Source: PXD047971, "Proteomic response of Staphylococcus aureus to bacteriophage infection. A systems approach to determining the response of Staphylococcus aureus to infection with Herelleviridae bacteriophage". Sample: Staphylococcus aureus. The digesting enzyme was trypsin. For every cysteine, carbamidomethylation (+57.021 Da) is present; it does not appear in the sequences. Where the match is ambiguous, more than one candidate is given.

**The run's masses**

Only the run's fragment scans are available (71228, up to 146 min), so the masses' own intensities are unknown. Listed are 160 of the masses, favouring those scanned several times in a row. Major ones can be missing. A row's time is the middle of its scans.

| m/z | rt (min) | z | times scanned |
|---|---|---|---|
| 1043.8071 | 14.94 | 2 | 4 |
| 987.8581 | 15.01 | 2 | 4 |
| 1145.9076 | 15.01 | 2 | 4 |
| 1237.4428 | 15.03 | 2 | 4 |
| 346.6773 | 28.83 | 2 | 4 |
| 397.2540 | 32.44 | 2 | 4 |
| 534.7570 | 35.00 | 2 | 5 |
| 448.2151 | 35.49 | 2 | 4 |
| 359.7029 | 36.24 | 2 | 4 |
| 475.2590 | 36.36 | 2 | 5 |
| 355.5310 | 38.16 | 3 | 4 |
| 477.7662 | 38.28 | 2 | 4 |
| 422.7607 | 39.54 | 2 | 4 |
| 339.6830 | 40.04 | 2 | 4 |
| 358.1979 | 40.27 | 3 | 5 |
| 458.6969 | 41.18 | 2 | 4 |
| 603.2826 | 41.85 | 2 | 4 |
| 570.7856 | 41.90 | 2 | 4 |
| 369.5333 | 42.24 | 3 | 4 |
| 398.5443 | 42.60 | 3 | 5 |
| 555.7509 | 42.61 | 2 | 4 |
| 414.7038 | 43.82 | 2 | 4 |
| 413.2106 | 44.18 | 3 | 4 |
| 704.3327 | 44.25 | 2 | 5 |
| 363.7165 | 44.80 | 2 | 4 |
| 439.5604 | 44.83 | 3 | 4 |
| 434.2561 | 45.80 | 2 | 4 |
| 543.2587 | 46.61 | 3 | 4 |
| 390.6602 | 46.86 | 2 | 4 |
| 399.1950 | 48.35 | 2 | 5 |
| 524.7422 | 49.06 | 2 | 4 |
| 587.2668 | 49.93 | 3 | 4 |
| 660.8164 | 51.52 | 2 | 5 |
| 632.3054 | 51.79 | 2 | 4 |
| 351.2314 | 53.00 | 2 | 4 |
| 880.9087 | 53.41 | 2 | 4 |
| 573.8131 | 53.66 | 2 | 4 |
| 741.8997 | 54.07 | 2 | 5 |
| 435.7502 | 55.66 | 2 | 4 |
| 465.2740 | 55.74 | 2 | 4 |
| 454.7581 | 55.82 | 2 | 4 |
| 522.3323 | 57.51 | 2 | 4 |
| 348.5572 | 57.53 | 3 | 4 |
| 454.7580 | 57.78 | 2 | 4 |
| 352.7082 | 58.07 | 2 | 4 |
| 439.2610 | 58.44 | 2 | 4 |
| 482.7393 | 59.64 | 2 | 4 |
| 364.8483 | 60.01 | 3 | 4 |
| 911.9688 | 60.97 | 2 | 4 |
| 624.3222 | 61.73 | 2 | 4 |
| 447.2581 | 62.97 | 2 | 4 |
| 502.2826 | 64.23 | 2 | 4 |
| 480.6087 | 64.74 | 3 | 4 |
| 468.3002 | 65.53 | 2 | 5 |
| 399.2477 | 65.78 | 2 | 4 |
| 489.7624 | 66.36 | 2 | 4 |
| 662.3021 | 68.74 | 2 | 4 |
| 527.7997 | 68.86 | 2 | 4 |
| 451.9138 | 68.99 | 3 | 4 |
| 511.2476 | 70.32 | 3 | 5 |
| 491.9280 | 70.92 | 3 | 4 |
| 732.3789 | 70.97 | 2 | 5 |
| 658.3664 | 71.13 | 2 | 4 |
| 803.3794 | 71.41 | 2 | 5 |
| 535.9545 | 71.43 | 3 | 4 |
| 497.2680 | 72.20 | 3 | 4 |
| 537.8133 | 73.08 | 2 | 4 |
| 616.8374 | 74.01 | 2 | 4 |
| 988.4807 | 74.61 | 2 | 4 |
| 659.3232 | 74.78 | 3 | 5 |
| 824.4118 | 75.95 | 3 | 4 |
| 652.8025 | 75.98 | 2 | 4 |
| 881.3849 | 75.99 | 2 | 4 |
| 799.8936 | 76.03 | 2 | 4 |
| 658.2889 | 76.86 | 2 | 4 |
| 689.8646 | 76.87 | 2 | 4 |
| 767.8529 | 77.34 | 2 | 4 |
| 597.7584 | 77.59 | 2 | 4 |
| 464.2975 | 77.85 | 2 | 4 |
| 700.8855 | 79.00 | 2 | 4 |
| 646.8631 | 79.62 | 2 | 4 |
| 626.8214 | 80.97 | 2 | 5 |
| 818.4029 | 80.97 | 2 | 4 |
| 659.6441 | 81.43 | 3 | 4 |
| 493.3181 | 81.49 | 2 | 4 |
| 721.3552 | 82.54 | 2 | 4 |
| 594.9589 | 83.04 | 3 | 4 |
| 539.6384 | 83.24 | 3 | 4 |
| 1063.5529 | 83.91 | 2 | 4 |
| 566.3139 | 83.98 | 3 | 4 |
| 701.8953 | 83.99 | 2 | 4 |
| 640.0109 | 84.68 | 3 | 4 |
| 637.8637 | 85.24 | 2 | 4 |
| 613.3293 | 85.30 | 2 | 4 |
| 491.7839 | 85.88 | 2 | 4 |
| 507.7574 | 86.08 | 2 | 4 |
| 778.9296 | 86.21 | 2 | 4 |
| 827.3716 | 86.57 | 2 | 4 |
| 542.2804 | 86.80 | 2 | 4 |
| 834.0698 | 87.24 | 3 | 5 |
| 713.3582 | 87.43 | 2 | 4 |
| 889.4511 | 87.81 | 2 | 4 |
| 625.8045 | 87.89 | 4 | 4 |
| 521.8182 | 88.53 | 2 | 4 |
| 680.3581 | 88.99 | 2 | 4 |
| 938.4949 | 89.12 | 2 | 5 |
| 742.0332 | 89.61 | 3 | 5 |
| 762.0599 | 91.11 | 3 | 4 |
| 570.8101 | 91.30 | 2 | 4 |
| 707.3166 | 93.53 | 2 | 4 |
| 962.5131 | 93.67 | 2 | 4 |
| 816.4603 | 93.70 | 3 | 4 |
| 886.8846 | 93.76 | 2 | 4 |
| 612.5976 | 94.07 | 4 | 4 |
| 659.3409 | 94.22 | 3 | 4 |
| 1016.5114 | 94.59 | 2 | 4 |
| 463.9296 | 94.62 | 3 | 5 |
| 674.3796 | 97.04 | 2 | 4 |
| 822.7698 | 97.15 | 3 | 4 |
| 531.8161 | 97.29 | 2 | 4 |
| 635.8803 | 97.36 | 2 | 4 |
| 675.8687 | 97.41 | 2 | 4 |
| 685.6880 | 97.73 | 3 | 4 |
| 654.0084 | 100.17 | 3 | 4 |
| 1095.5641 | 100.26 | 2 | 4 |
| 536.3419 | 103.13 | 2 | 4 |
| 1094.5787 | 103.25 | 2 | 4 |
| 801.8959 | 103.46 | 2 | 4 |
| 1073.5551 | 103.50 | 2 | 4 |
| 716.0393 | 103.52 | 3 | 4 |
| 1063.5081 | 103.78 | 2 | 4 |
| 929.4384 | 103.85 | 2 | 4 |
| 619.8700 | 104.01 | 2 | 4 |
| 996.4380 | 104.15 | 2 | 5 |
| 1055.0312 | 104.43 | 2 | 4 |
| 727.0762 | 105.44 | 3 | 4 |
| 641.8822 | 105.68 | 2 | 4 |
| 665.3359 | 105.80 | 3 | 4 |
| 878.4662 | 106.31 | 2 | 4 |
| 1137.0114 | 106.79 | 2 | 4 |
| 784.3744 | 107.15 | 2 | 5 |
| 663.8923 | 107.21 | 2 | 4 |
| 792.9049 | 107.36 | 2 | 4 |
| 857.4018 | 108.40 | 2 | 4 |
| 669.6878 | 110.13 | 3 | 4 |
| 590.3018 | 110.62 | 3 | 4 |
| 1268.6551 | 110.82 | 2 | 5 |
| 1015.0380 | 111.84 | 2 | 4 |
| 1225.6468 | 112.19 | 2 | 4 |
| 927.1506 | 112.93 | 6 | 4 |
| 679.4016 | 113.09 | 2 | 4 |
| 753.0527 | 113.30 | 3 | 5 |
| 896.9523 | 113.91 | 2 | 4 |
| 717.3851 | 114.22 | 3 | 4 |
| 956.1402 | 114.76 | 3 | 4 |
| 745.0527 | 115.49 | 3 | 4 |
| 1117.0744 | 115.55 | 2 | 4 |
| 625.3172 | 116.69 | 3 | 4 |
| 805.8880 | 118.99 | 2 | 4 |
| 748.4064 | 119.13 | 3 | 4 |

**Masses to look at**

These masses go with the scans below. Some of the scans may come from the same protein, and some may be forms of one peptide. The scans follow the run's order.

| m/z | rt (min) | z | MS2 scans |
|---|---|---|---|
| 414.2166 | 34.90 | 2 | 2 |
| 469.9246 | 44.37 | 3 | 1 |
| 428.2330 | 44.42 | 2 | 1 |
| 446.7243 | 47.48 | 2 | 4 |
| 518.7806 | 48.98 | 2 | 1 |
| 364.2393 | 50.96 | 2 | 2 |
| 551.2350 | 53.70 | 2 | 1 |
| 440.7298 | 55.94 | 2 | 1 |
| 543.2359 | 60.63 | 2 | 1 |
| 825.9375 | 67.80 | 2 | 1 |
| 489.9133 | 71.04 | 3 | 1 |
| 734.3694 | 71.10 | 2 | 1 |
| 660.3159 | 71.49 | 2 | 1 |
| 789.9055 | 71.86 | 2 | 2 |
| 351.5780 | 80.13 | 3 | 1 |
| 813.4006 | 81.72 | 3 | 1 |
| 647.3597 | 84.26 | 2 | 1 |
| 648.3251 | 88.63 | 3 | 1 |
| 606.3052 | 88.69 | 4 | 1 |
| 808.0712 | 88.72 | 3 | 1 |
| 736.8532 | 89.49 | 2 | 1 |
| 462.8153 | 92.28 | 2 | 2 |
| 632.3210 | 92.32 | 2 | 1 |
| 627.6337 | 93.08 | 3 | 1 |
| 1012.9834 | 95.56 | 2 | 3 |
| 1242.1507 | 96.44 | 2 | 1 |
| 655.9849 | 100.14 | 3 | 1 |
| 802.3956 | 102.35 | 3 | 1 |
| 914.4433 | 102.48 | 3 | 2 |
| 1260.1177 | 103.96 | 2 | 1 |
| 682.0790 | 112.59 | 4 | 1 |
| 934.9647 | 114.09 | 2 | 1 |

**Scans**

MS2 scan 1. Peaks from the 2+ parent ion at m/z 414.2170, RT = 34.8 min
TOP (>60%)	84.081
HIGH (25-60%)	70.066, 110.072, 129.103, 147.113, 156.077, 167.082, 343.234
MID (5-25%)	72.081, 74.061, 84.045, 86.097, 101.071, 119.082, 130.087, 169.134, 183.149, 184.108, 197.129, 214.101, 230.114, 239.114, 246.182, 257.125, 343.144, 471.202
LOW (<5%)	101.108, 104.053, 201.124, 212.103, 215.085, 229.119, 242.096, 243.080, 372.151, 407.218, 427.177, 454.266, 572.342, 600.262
Interpreted peaks: 156.08 y1, 257.13 y2, 372.15 y3, 600.26 y5, 239.11 y2-18, 101.11 a1, 72.08 immonium V, 74.06 immonium T, 84.08 immonium K-17, 86.10 immonium L/I, 110.07 immonium H
Proposed peptide: KVDLDTH
Conf.: 95%
Other candidates: -
Protein: DNA-directed RNA polymerase subunit beta (rpoB, P60278)

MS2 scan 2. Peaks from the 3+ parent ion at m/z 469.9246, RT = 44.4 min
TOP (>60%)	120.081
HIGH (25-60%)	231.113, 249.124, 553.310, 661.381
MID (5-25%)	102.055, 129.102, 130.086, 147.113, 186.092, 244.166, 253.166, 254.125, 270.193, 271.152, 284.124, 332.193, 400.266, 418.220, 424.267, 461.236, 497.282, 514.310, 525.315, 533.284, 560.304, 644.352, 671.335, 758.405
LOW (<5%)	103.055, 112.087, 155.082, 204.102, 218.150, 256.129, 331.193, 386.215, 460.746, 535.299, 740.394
Interpreted peaks: 147.11 y1, 218.15 y2, 332.19 y3, 461.24 y4, 560.30 y5, 758.41 y7, 270.19 b2, 424.27 b4, 553.31 b5, 129.10 y1-18, 130.09 y1-17, 740.39 y7-18, 253.17 b2-17, 535.30 b5-18, 525.32 a5, 284.12 int(PGE), 102.06 immonium E, 112.09 immonium R-17
Proposed peptide: LRPGEPPTVENAK
Conf.: 99%
Other candidates: -
Protein: DNA-directed RNA polymerase subunit beta (rpoB, P60278)

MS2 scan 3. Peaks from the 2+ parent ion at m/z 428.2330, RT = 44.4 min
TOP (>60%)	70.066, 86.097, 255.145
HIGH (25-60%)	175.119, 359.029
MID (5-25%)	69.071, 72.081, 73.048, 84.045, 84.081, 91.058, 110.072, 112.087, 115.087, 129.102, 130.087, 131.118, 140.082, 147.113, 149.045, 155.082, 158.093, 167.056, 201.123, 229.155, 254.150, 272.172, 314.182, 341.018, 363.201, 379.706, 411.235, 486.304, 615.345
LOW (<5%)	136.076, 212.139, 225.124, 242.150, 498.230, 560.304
Interpreted peaks: 147.11 y1, 560.30 y5, 379.71 y7^2+, 129.10 y1-18, 130.09 y1-17, 201.12 y2-17, 314.18 y3-18, 70.07 immonium P, 72.08 immonium V, 84.05 immonium E-18, 84.08 immonium K-17
Proposed peptide: PPTVENAK
Conf.: 60%
Other candidates: -
Protein: DNA-directed RNA polymerase subunit beta (rpoB, P60278), if the peptide is right

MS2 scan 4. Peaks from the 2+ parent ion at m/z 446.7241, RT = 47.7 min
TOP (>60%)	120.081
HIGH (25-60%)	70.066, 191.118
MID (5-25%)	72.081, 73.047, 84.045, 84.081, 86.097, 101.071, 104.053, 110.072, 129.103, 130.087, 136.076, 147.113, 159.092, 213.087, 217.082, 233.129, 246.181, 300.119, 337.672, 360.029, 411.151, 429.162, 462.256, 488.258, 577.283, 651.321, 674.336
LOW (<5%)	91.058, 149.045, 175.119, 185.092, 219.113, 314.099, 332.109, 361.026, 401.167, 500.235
Interpreted peaks: 147.11 y1, 246.18 y2, 462.26 y4, 577.28 y5, 674.34 y6, 337.67 y6^2+, 219.11 b2, 129.10 y1-18, 130.09 y1-17, 191.12 a2, 185.09 int(PD-28), 213.09 int(PD), 217.08 int(SE), 300.12 int(PDS), 314.10 int(DSE-18), 332.11 int(DSE), 429.16 int(PDSE), 70.07 immonium P, 72.08 immonium V, 84.05 immonium E-18, 84.08 immonium K-17, 120.08 immonium F
Proposed peptide: AFPDSEVK
Conf.: 98%
Other candidates: -
Protein: DNA-directed RNA polymerase subunit beta (rpoB, P60278)

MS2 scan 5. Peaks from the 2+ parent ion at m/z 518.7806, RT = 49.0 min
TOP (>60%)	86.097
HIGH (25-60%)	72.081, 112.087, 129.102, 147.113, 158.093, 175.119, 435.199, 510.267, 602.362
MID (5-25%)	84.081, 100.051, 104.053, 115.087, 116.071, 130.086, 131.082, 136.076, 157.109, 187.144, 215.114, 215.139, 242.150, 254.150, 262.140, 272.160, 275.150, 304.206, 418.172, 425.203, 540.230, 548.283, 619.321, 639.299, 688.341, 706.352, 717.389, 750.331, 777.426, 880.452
Interpreted peaks: 175.12 y1, 602.36 y6, 717.39 y7, 880.45 y8, 435.20 b3, 548.28 b4, 619.32 b5, 706.35 b6, 157.11 y1-18, 158.09 y1-17, 215.11 y2-17, 418.17 b3-17, 688.34 b6-18, 510.27 precursor-17^2+, 254.15 int(LAS-18), 272.16 int(LAS), 72.08 immonium V, 86.10 immonium L/I, 112.09 immonium R-17, 136.08 immonium Y
Proposed peptide: RYDLASVGR
Conf.: 99%
Other candidates: -
Protein: DNA-directed RNA polymerase subunit beta (rpoB, P60278)

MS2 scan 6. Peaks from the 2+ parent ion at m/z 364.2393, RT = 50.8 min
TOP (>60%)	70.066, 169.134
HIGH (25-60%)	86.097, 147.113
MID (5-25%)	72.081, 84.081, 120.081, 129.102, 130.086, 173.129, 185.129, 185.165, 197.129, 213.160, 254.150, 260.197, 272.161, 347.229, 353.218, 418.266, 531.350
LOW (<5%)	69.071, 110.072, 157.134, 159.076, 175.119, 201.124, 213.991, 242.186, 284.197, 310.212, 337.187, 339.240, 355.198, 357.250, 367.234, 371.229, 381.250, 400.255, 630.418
Interpreted peaks: 147.11 y1, 260.20 y2, 347.23 y3, 418.27 y4, 531.35 y5, 630.42 y6, 197.13 b2, 310.21 b3, 381.25 b4, 129.10 y1-18, 130.09 y1-17, 242.19 y2-18, 400.26 y4-18, 201.12 y4-17^2+, 169.13 a2, 157.13 int(IA-28), 159.08 int(AS), 185.13 int(IA), 185.17 int(VI-28), 213.16 int(VI), 254.15 int(IAS-18), 272.16 int(IAS), 284.20 int(VIA), 371.23 int(VIAS), 70.07 immonium P, 72.08 immonium V, 84.08 immonium K-17, 86.10 immonium L/I
Proposed peptide: PVIASIK
Conf.: 99%
Other candidates: -
Protein: DNA-directed RNA polymerase subunit beta (rpoB, P60278)

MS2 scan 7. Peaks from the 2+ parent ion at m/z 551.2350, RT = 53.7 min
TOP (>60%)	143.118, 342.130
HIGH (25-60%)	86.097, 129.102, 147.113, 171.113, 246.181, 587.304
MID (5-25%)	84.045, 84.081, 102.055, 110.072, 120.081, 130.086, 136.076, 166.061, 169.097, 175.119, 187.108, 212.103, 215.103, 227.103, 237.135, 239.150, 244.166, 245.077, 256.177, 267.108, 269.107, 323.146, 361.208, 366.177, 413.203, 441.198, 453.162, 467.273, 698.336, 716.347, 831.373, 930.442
Interpreted peaks: 147.11 y1, 244.17 y2, 129.10 y1-18, 130.09 y1-17, 84.08 immonium K-17, 136.08 immonium Y
Proposed peptide: MDYM(ox)DVSPK
Conf.: 75%
Other candidates: M(ox)DYMDVSPK (10%)
Protein: DNA-directed RNA polymerase subunit beta (rpoB, P60278)
Further peaks fit a co-eluting peptide: GLVDEPEDVK [z=2] - 171.11 b2, 246.18 y2, 361.21 y3, 587.30 y5, 716.35 y6, 831.37 y7, 930.44 y8

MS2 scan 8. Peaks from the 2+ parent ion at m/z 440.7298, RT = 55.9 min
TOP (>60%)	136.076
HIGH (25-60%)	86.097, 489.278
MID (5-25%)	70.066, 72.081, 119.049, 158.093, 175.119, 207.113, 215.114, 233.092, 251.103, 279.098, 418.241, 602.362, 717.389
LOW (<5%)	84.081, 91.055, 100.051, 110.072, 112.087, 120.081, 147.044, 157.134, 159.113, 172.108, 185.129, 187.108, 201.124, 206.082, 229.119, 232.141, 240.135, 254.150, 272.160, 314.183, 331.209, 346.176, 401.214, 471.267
Relative to scan 5, the neutral mass is about 156.10 Da lighter. The peaks in common include scan 5's y1, y6 and y7. Moved by the same mass: that scan's b3 to 279.10 (b2 here).
Interpreted peaks: 175.12 y1, 232.14 y2, 331.21 y3, 418.24 y4, 489.28 y5, 602.36 y6, 717.39 y7, 279.10 b2, 158.09 y1-17, 215.11 y2-17, 314.18 y3-17, 401.21 y4-17, 471.27 y5-18, 251.10 a2, 157.13 int(LA-28), 159.11 int(SV-28), 185.13 int(LA), 187.11 int(SV), 201.12 int(DL-28), 229.12 int(DL), 254.15 int(LAS-18), 272.16 int(LAS), 72.08 immonium V, 86.10 immonium L/I, 112.09 immonium R-17, 136.08 immonium Y
Proposed peptide: YDLASVGR
Conf.: 99%
Other candidates: -
Protein: DNA-directed RNA polymerase subunit beta (rpoB, P60278)

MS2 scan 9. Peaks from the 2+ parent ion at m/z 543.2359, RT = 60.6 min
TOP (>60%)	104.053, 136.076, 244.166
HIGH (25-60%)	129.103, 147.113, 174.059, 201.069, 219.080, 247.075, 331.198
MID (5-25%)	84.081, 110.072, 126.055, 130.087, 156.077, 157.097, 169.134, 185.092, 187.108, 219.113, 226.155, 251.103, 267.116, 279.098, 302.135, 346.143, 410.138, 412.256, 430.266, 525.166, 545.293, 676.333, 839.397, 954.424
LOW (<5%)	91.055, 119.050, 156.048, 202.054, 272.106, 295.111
Interpreted peaks: 147.11 y1, 244.17 y2, 331.20 y3, 430.27 y4, 545.29 y5, 676.33 y6, 839.40 y7, 954.42 y8, 247.08 b2, 410.14 b3, 129.10 y1-18, 130.09 y1-17, 226.16 y2-18, 412.26 y4-18, 219.08 a2, 157.10 int(SP-28), 185.09 int(SP), 187.11 int(VS), 251.10 int(DY-28), 267.12 int(YM-28), 279.10 int(DY), 295.11 int(YM), 302.14 int(DVS), 346.14 int(MDV), 525.17 int(DYMD), 84.08 immonium K-17, 104.05 immonium M, 136.08 immonium Y
Proposed peptide: MDYMDVSPK
Conf.: 99%
Other candidates: -
Protein: DNA-directed RNA polymerase subunit beta (rpoB, P60278)

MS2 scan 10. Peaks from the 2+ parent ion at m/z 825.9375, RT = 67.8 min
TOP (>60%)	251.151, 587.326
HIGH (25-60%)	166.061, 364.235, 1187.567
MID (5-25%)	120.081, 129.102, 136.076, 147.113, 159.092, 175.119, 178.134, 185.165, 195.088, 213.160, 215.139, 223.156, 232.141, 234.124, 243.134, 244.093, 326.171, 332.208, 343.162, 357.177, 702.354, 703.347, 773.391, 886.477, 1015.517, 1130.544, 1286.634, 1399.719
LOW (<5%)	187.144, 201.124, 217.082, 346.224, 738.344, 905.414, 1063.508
Interpreted peaks: 147.11 y1, 195.09 b2, 738.34 b7, 1063.51 b10, 129.10 y1-18, 1286.63 b12-18
Proposed peptide: HGSVIDEPVEIQSIK
Conf.: 65%
Other candidates: -
Protein: DNA-directed RNA polymerase subunit beta (rpoB, P60278), if the peptide is right

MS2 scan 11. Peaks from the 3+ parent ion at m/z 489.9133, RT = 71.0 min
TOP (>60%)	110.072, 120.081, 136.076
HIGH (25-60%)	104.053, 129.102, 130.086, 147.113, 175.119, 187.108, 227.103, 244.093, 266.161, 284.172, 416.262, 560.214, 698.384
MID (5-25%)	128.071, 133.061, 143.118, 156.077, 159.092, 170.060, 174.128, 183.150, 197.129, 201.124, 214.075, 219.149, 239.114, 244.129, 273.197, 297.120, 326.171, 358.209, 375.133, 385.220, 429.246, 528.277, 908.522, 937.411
Interpreted peaks: 147.11 y1, 284.17 y2, 385.22 y3, 698.38 y6, 908.52 y8, 375.13 b3, 560.21 b5, 129.10 y1-18, 130.09 y1-17, 266.16 y2-18, 104.05 immonium M, 110.07 immonium H
Proposed peptide: MDQANPLAELTHK
Conf.: 99%
Other candidates: -
Protein: DNA-directed RNA polymerase subunit beta (rpoB, P60278)

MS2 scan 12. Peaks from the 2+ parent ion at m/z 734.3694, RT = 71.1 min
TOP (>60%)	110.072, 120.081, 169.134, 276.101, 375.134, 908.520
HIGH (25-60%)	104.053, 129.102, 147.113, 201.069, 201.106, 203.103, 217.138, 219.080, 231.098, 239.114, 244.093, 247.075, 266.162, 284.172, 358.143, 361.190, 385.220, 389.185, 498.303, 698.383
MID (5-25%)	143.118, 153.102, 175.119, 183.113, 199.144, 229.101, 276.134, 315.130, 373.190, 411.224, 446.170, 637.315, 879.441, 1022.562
The same neutral mass as scan 11, in a different charge state and at about the same time. The peaks in common include that scan's b3, y1, y2, y3, y6 and y8.
Interpreted peaks: 147.11 y1, 284.17 y2, 385.22 y3, 498.30 y4, 698.38 y6, 908.52 y8, 1022.56 y9, 247.08 b2, 375.13 b3, 446.17 b4, 129.10 y1-18, 266.16 y2-18, 219.08 a2, 315.13 int(DQA), 411.22 int(PLAE), 104.05 immonium M, 110.07 immonium H
Proposed peptide: MDQANPLAELTHK
Conf.: 99%
Other candidates: -
Protein: DNA-directed RNA polymerase subunit beta (rpoB, P60278)

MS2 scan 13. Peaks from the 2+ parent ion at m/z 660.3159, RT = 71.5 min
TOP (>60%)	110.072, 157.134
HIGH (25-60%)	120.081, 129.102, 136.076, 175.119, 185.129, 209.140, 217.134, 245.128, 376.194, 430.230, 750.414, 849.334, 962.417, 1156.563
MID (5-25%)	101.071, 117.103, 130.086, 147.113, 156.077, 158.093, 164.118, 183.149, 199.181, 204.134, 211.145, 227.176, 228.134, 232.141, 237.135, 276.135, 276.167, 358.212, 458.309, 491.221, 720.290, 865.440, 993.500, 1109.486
Interpreted peaks: 175.12 y1, 376.19 y3, 491.22 y4, 720.29 y6, 849.33 y7, 962.42 y8, 1109.49 y9, 211.15 b2, 358.21 b3, 158.09 y1-17, 183.15 a2, 120.08 immonium F
Proposed peptide: IPFLENDDSNR
Conf.: 99%
Other candidates: -
Protein: DNA-directed RNA polymerase subunit beta (rpoB, P60278)

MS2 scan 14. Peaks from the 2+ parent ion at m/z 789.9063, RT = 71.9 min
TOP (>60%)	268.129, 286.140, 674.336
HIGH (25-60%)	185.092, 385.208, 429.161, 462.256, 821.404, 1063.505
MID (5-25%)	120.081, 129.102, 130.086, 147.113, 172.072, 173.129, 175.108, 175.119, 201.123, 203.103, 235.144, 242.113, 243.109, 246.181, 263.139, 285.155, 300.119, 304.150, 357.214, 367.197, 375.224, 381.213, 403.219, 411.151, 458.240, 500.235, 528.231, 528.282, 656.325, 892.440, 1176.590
Against scan 4, the neutral mass is about 686.36 Da heavier. The peaks in common include scan 4's y1, y2, y4 and y6.
Interpreted peaks: 147.11 y1, 246.18 y2, 375.22 y3, 462.26 y4, 674.34 y6, 821.40 y7, 892.44 y8, 1063.51 y10, 1176.59 y11, 203.10 b2, 304.15 b3, 403.22 b4, 129.10 y1-18, 130.09 y1-17, 357.21 y3-18, 656.33 y6-18, 185.09 b2-18, 286.14 b3-18, 385.21 b4-18, 175.11 a2, 172.07 int(GN), 173.13 int(TV-28), 201.12 int(TV), 243.11 int(GNA), 285.16 int(IGN), 300.12 int(PDS), 429.16 int(PDSE), 528.23 int(PDSEV), 120.08 immonium F
Proposed peptide: TTTVIGNAFPDSEVK
Conf.: 99%
Other candidates: -
Protein: DNA-directed RNA polymerase subunit beta (rpoB, P60278)

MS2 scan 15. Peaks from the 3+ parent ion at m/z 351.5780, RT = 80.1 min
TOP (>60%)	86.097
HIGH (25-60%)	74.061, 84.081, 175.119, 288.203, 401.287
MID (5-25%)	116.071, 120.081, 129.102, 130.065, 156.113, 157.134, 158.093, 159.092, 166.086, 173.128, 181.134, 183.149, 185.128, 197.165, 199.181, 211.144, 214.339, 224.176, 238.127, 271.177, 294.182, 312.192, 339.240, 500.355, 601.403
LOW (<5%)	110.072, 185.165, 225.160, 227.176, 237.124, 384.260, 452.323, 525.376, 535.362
Interpreted peaks: 175.12 y1, 288.20 y2, 401.29 y3, 500.36 y4, 601.40 y5, 339.24 b3, 452.32 b4, 158.09 y1-17, 271.18 y2-17, 384.26 y3-17, 224.18 b2-18, 225.16 b2-17, 535.36 b5-18, 183.15 int(LP-28), 199.18 int(LL-28), 211.14 int(LP), 227.18 int(LL), 294.18 int(PLT-18), 312.19 int(PLT), 74.06 immonium T, 84.08 immonium K-17, 86.10 immonium L/I
Proposed peptide: KLPLTVLLR
Conf.: 99%
Other candidates: -
Protein: DNA-directed RNA polymerase subunit beta (rpoB, P60278)

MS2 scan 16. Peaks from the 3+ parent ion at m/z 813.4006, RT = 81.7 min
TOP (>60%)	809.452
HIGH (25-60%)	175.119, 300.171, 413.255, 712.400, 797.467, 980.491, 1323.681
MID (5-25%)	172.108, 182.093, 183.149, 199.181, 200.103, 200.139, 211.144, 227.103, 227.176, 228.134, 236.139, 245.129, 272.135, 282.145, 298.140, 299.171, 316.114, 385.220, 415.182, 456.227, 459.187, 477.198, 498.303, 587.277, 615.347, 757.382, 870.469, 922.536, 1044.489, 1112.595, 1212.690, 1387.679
Interpreted peaks: 175.12 y1, 1044.49 y10, 1387.68 y13, 200.10 b2, 299.17 b3, 980.49 b9, 1323.68 y13-64, 182.09 b2-18, 282.15 b3-17, 172.11 a2, 298.14 int(PEA), 456.23 int(PLMN)
Proposed peptide: QAVPLMNPEAPFVGTGM(ox)EHVAAR
Conf.: 90%
Other candidates: -
Protein: DNA-directed RNA polymerase subunit beta (rpoB, P60278)

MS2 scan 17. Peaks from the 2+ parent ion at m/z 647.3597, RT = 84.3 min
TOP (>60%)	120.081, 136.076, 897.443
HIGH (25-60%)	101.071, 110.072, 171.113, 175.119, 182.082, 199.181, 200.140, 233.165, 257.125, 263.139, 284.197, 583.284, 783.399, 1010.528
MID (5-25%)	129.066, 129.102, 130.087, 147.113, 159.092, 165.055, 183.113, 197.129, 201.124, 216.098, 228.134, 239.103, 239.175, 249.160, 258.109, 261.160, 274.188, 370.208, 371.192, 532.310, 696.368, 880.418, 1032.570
Interpreted peaks: 175.12 y1, 583.28 y5, 696.37 y6, 783.40 y7, 897.44 y8, 1010.53 y9, 171.11 b2, 284.20 b3, 880.42 y8-17, 136.08 immonium Y
Proposed peptide: IGLINSLSSYAR
Conf.: 99%
Other candidates: -
Protein: DNA-directed RNA polymerase subunit beta (rpoB, P60278)

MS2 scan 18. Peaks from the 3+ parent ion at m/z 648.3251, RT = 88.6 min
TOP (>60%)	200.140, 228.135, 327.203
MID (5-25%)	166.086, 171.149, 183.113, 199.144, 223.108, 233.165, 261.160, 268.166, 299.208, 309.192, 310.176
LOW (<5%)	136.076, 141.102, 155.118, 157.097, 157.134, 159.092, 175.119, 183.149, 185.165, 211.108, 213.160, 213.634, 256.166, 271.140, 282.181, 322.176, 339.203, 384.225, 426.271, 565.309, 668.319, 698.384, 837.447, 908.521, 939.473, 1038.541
Interpreted peaks: 698.38 y6, 908.52 y8, 183.11 b2-18
Proposed peptide: LSQFMDQANPLAELTHK
Conf.: 60%
Other candidates: -
Protein: DNA-directed RNA polymerase subunit beta (rpoB, P60278), if the peptide is right

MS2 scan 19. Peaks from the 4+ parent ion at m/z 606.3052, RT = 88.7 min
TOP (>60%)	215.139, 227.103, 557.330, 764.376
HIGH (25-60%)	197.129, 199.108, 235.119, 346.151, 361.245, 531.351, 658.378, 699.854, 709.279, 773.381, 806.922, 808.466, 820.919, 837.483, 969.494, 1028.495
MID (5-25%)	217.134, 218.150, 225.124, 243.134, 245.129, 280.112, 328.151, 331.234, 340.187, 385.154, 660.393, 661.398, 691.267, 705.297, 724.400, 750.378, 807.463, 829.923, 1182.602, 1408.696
Interpreted peaks: 1028.50 y10
Proposed peptide: QAVPLMNPEAPFVGTGMEHVAAR
Conf.: 60%
Other candidates: -
Protein: DNA-directed RNA polymerase subunit beta (rpoB, P60278), if the peptide is right
Further peaks fit a co-eluting peptide: ELCFEGITLK [z=2] - 243.13 b2, 361.25 y3, 531.35 y5, 660.39 y6, 807.46 y7

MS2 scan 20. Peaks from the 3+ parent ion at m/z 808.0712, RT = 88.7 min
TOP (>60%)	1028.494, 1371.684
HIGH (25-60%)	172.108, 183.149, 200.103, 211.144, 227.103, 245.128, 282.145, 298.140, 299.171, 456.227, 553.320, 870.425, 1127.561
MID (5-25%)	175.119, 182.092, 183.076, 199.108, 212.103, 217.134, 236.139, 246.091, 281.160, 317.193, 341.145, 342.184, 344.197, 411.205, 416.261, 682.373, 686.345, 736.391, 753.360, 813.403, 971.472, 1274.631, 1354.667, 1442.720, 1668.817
Against scan 16, this peptide measures about 15.99 Da lighter. The peaks in common include scan 16's b2, b3 and y1. Moved by the same mass: scan 16's y10 to 1028.49, y13 to 1371.68.
Interpreted peaks: 175.12 y1, 317.19 y3, 416.26 y4, 553.32 y5, 813.40 y7, 870.43 y8, 971.47 y9, 1028.49 y10, 1127.56 y11, 1274.63 y12, 1371.68 y13, 686.35 y13^2+, 1442.72 y14, 1668.82 y16, 200.10 b2, 299.17 b3, 1354.67 y13-17, 182.09 b2-18, 183.08 b2-17, 281.16 b3-18, 282.15 b3-17, 172.11 a2, 183.15 int(PL-28), 199.11 int(PE-28), 211.14 int(PL), 212.10 int(NP), 217.13 int(PF-28), 227.10 int(PE), 245.13 int(PF), 246.09 int(MN), 298.14 int(PEA), 341.15 int(NPE), 342.18 int(PLM), 344.20 int(PFV), 456.23 int(PLMN)
Proposed peptide: QAVPLMNPEAPFVGTGMEHVAAR
Conf.: 99%
Other candidates: -
Protein: DNA-directed RNA polymerase subunit beta (rpoB, P60278)

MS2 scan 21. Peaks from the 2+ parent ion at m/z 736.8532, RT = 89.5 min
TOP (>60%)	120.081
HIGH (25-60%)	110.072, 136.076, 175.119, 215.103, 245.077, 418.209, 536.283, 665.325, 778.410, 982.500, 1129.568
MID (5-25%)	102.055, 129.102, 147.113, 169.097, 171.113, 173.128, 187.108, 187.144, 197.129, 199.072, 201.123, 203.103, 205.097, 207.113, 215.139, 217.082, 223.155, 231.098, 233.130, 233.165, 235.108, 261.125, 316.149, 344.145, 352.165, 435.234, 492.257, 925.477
Interpreted peaks: 175.12 y1, 435.23 y3, 536.28 y4, 665.33 y5, 778.41 y6, 925.48 y7, 982.50 y8, 1129.57 y9, 215.10 b2, 344.15 b3, 418.21 y3-17, 187.11 a2, 316.15 a3, 203.10 int(ET-28), 205.10 int(FG), 217.08 int(N(deam)E-28), 231.10 int(ET), 233.13 int(PY-28), 245.08 int(N(deam)E), 261.13 int(PY), 352.17 int(FGF), 102.06 immonium E, 120.08 immonium F, 136.08 immonium Y
Proposed peptide: VN(deam)EFGFIETPYR
Conf.: 98%
Other candidates: -
Protein: DNA-directed RNA polymerase subunit beta (rpoB, P60278)

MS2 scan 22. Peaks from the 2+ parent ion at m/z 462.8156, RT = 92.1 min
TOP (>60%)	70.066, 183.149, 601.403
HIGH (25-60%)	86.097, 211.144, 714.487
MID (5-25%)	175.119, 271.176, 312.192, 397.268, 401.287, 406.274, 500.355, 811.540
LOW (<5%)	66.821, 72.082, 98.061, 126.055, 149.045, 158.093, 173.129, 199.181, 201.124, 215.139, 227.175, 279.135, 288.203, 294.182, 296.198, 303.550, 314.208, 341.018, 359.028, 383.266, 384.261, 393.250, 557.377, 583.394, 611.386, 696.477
Relative to scan 15, the neutral mass is about 128.10 Da lighter. Recurring here: scan 15's y1, y2, y3, y4 and y5. Moved by the same mass: scan 15's b3 to 211.14 (b2 here).
Interpreted peaks: 175.12 y1, 288.20 y2, 401.29 y3, 500.36 y4, 601.40 y5, 714.49 y6, 811.54 y7, 406.27 y7^2+, 211.14 b2, 158.09 y1-17, 271.18 y2-17, 384.26 y3-17, 583.39 y5-18, 696.48 y6-18, 397.27 y7-18^2+, 183.15 a2, 173.13 int(TV-28), 199.18 int(LL-28), 201.12 int(TV), 215.14 int(LT), 227.18 int(LL), 294.18 int(PLT-18), 296.20 int(LTV-18), 312.19 int(PLT), 314.21 int(LTV), 70.07 immonium P, 72.08 immonium V, 86.10 immonium L/I
Proposed peptide: LPLTVLLR
Conf.: 99%
Other candidates: -
Protein: DNA-directed RNA polymerase subunit beta (rpoB, P60278)

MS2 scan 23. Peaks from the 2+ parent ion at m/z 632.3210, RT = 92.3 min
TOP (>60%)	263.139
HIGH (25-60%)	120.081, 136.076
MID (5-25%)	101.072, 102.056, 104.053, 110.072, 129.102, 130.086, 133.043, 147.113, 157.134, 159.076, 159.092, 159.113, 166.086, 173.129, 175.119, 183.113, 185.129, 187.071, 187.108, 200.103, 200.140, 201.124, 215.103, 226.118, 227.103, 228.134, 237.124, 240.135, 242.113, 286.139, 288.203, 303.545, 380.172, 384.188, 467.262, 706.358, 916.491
Interpreted peaks: 166.09 y1, 263.14 y2, 228.13 b2, 467.26 b5-18, 101.07 a1, 200.14 a2, 159.08 int(SA), 159.11 int(VS-28), 187.11 int(VS), 120.08 immonium F, 133.04 immonium C(cam)
Proposed peptide: QVVSAATACIPF
Conf.: 40%
Other candidates: -
Protein: DNA-directed RNA polymerase subunit beta (rpoB, P60278), if the peptide is right

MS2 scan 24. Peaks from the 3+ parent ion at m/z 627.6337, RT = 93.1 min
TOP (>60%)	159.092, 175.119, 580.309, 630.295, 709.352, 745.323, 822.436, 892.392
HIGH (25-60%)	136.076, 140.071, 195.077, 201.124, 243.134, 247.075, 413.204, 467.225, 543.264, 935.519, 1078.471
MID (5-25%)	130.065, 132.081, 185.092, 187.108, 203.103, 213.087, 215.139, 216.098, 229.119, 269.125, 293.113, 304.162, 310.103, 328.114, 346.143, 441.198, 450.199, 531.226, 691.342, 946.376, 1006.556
Interpreted peaks: 175.12 y1, 304.16 y2, 467.23 y3, 580.31 y4, 709.35 y5, 822.44 y6, 935.52 y7, 1006.56 y8, 946.38 b9, 450.20 y3-17, 691.34 y5-18, 136.08 immonium Y
Proposed peptide: DGTENTEQALLEIYER
Conf.: 99%
Other candidates: -
Protein: DNA-directed RNA polymerase subunit beta (rpoB, P60278)
Further peaks fit a co-eluting peptide: ETDIMDVWFDSGSSHR [z=3] - 543.26 y5, 630.30 y6, 745.32 y7, 892.39 y8, 1078.47 y9

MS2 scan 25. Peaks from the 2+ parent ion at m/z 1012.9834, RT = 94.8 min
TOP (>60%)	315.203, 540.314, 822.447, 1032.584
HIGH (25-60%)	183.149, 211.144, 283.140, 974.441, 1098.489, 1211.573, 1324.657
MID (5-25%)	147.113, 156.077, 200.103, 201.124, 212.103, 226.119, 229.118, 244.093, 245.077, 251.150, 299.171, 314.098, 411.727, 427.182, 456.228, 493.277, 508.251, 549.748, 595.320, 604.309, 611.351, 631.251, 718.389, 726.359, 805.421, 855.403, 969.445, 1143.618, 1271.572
Compared with scan 20, this peptide measures about 397.24 Da lighter. Shared peaks include scan 20's b2 and b3. Moved by the same mass: that scan's y5 to 156.08 (y1 here), y10 to 631.25 (y6 here), y13 to 974.44 (y9 here), y16 to 1271.57 (y12 here).
Interpreted peaks: 156.08 y1, 631.25 y6, 974.44 y9, 1271.57 y12, 200.10 b2, 299.17 b3
Proposed peptide: QAVPLMNPEAPFVGTGMEH
Conf.: 75%
Other candidates: -
Protein: DNA-directed RNA polymerase subunit beta (rpoB, P60278), if the peptide is right

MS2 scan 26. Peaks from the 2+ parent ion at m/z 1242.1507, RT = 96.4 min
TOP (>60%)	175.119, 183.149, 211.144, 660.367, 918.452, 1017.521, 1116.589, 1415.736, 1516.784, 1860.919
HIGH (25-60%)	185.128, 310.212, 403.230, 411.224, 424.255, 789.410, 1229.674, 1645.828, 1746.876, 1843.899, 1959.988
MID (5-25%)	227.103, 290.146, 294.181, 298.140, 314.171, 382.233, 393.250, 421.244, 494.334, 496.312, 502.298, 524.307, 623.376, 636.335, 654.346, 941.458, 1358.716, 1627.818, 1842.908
Interpreted peaks: 175.12 y1, 290.15 y2, 403.23 y3, 502.30 y4, 660.37 y6, 789.41 y7, 918.45 y8, 1017.52 y9, 1116.59 y10, 1229.67 y11, 1358.72 y12, 1415.74 y13, 1516.78 y14, 1645.83 y15, 1746.88 y16, 1860.92 y17, 1959.99 y18, 185.13 b2, 314.17 b3, 411.22 b4, 524.31 b5, 623.38 b6, 1627.82 y15-18, 1842.91 y17-18, 1843.90 y17-17, 496.31 a5, 183.15 int(PI-28), 211.14 int(PI), 227.10 int(EP), 298.14 int(AEP), 310.21 int(PIV), 424.26 int(PIVN), 654.35 int(PIVNTE)
Proposed peptide: LAEPIVNTETGEIVVEEGTVLDR
Conf.: 99%
Other candidates: -
Protein: DNA-directed RNA polymerase subunit beta (rpoB, P60278)

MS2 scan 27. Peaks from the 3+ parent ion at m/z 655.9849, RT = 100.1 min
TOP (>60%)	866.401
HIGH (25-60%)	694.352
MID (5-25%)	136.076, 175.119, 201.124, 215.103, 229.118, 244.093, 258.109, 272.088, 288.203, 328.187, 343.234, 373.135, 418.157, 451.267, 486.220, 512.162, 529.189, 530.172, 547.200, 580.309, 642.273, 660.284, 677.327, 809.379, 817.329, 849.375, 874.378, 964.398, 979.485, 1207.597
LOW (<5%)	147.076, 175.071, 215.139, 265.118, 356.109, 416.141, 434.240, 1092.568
Interpreted peaks: 175.12 y1, 288.20 y2, 451.27 y3, 580.31 y4, 694.35 y5, 809.38 y6, 866.40 y7, 979.49 y8, 1092.57 y9, 1207.60 y10, 175.07 b2, 418.16 b4, 547.20 b5, 660.28 b6, 874.38 b8, 434.24 y3-17, 677.33 y5-17, 849.38 y7-17, 272.09 b3-18, 529.19 b5-18, 530.17 b5-17, 642.27 b6-18, 147.08 a2, 201.12 int(DL-28), 215.10 int(VD), 229.12 int(DL), 244.09 int(DQ), 258.11 int(QE), 328.19 int(IVD), 373.14 int(DQE), 416.14 int(GDNE), 486.22 int(DQEI), 136.08 immonium Y
Proposed peptide: SSDQEIVDLLGDNEYLR
Conf.: 99%
Other candidates: -
Protein: DNA-directed RNA polymerase subunit beta (rpoB, P60278)

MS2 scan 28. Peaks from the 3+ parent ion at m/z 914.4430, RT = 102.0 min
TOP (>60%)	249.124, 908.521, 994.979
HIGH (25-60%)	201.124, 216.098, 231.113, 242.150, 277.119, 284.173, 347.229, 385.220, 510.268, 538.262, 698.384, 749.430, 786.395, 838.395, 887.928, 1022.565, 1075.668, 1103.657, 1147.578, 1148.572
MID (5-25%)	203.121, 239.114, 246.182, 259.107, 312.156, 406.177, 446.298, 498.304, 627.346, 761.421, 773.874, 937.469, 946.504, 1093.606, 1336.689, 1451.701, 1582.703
Against scan 12, the neutral mass is about 1273.58 Da heavier. Shared peaks include scan 12's y2, y3, y4, y6, y8 and y9.
Interpreted peaks: 284.17 y2, 385.22 y3, 498.30 y4, 627.35 y5, 698.38 y6, 908.52 y8, 1022.57 y9, 1093.61 y10, 1336.69 y12, 277.12 b2, 259.11 b2-18, 406.18 b3-18, 249.12 a2
Proposed peptide: EFFGSSQLSQFM(ox)DQANPLAELTHK
Conf.: 85%
Other candidates: -
Protein: DNA-directed RNA polymerase subunit beta (rpoB, P60278)

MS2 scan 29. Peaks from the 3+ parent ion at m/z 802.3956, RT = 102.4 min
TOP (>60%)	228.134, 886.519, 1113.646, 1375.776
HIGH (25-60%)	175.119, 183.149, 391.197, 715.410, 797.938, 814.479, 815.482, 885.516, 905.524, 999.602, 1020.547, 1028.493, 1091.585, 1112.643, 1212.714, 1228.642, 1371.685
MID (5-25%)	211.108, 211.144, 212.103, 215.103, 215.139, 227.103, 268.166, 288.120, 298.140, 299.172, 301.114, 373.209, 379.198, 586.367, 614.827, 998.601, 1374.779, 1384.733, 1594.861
Relative to scan 20, the neutral mass is about 17.03 Da lighter. Recurring here: that scan's y1, y10 and y13.
Interpreted peaks: 175.12 y1, 1028.49 y10, 1371.69 y13, 379.20 b4
Proposed peptide: (pyro)-QAVPLMNPEAPFVGTGMEHVAAR
Conf.: 60%
Other candidates: -
Protein: DNA-directed RNA polymerase subunit beta (rpoB, P60278), if the peptide is right

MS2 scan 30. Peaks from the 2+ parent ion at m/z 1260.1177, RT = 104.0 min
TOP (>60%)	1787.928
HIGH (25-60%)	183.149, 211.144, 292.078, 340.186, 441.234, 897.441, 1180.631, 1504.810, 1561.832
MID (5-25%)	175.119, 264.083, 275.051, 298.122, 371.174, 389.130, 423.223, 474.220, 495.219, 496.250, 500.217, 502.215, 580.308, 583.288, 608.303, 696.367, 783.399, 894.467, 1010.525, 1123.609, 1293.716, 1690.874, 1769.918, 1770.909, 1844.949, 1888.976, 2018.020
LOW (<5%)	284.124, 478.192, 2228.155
Against scan 17, this peptide measures about 1225.52 Da heavier. Shared peaks include scan 17's y1, y5, y6, y7, y8 and y9.
Interpreted peaks: 175.12 y1, 496.25 y4, 583.29 y5, 696.37 y6, 783.40 y7, 897.44 y8, 1010.53 y9, 1123.61 y10, 1180.63 y11, 1293.72 y12, 1504.81 y14, 1561.83 y15, 1690.87 y16, 1787.93 y17, 894.47 y17^2+, 1888.98 y18, 2018.02 y19, 2228.16 y21, 292.08 b2, 389.13 b3, 502.22 b4, 1769.92 y17-18, 1770.91 y17-17, 264.08 a2, 474.22 a4, 183.15 int(PI-28), 211.14 int(PI), 284.12 int(PEG), 340.19 int(PIE), 371.17 int(CPI), 441.23 int(PIET), 495.22 int(PEGPN), 500.22 int(CPIE), 608.30 int(PEGPNI)
Proposed peptide: MCPIETPEGPNIGLINSLSSYAR
Conf.: 65%
Other candidates: MCPLETPEGPNIGLINSLSSYAR (35%)
Protein: DNA-directed RNA polymerase subunit beta (rpoB, P60278)

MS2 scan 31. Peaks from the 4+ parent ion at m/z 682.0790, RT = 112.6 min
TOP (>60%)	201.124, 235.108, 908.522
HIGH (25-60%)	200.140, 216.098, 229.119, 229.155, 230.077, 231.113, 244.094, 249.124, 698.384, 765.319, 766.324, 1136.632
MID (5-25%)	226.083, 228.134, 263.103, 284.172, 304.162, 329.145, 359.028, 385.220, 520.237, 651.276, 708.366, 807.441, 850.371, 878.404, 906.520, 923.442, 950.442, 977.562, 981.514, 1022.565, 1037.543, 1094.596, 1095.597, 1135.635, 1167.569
Against scan 28, the neutral mass is about 16.02 Da lighter. The peaks in common include that scan's y2, y3, y6, y8 and y9.
Interpreted peaks: 284.17 y2, 385.22 y3, 698.38 y6, 908.52 y8, 1022.57 y9, 765.32 b7-18, 878.40 b8-18, 249.12 a2
Proposed peptide: EFFGSSQLSQFMDQANPLAELTHK
Conf.: 60%
Other candidates: -
Protein: DNA-directed RNA polymerase subunit beta (rpoB, P60278), if the peptide is right

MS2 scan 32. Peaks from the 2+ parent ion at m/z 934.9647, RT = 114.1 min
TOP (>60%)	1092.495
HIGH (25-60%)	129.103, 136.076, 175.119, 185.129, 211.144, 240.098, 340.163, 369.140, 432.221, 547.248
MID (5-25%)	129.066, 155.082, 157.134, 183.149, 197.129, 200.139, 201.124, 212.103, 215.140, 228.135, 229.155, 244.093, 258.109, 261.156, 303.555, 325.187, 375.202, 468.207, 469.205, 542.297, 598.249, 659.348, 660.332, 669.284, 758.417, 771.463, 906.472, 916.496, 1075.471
Interpreted peaks: 175.12 y1, 375.20 y3, 432.22 y4, 659.35 y6, 758.42 y7
Proposed peptide: FPLMTDTGTFVINGAER
Conf.: 60%
Other candidates: -
Protein: DNA-directed RNA polymerase subunit beta (rpoB, P60278), if the peptide is right

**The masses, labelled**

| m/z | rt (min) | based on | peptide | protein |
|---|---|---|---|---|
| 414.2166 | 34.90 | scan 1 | KVDLDTH | rpoB |
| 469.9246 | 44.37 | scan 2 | LRPGEPPTVENAK | rpoB |
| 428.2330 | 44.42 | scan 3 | PPTVENAK (uncertain) | rpoB, if the peptide is right |
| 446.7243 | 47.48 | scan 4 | AFPDSEVK | rpoB |
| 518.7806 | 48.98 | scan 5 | RYDLASVGR | rpoB |
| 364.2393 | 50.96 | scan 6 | PVIASIK | rpoB |
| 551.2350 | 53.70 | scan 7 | MDYM(ox)DVSPK (site uncertain) | rpoB |
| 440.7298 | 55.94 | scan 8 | YDLASVGR | rpoB |
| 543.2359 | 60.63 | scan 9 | MDYMDVSPK | rpoB |
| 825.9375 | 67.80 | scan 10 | HGSVIDEPVEIQSIK (uncertain) | rpoB, if the peptide is right |
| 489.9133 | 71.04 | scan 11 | MDQANPLAELTHK | rpoB |
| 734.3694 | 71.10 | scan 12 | MDQANPLAELTHK | rpoB |
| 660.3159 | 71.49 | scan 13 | IPFLENDDSNR | rpoB |
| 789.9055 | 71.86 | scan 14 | TTTVIGNAFPDSEVK | rpoB |
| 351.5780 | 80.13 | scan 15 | KLPLTVLLR | rpoB |
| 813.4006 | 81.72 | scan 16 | QAVPLMNPEAPFVGTGM(ox)EHVAAR | rpoB |
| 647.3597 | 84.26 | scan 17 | IGLINSLSSYAR | rpoB |
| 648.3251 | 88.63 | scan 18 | LSQFMDQANPLAELTHK (uncertain) | rpoB, if the peptide is right |
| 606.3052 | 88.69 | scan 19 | QAVPLMNPEAPFVGTGMEHVAAR (uncertain) | rpoB, if the peptide is right |
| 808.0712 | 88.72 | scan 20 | QAVPLMNPEAPFVGTGMEHVAAR | rpoB |
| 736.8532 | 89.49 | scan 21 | VN(deam)EFGFIETPYR | rpoB |
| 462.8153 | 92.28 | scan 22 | LPLTVLLR | rpoB |
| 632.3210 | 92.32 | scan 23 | QVVSAATACIPF (only a guess) | rpoB, if the peptide is right |
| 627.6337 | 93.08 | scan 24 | DGTENTEQALLEIYER | rpoB |
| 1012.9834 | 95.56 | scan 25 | QAVPLMNPEAPFVGTGMEH (uncertain) | rpoB, if the peptide is right |
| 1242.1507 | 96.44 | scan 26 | LAEPIVNTETGEIVVEEGTVLDR | rpoB |
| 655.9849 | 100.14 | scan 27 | SSDQEIVDLLGDNEYLR | rpoB |
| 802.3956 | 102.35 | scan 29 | (pyro)-QAVPLMNPEAPFVGTGMEHVAAR (uncertain) | rpoB, if the peptide is right |
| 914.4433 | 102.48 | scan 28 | EFFGSSQLSQFM(ox)DQANPLAELTHK | rpoB |
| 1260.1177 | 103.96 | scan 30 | MCPIETPEGPNIGLINSLSSYAR (I or L uncertain) | rpoB |
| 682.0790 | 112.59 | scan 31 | EFFGSSQLSQFMDQANPLAELTHK (uncertain) | rpoB, if the peptide is right |
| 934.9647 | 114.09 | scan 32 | FPLMTDTGTFVINGAER (uncertain) | rpoB, if the peptide is right |

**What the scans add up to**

- Scans 1, 2, 4, 5, 6, 7, 8, 9, 11, 12, 13, 14, 15, 16, 17, 20, 21, 22, 24, 26, 27, 28 and 30: 20 peptides of DNA-directed RNA polymerase subunit beta (rpoB, P60278). These scans cover residues 189-197, 202-218, 224-252, 264-272, 290-312, 359-373, 452-482, 513-554, 607-615, 625-635 and 645-667 of its 1183 residues. Scans 3, 10, 18, 19, 23, 25, 29, 31 and 32 may belong here too.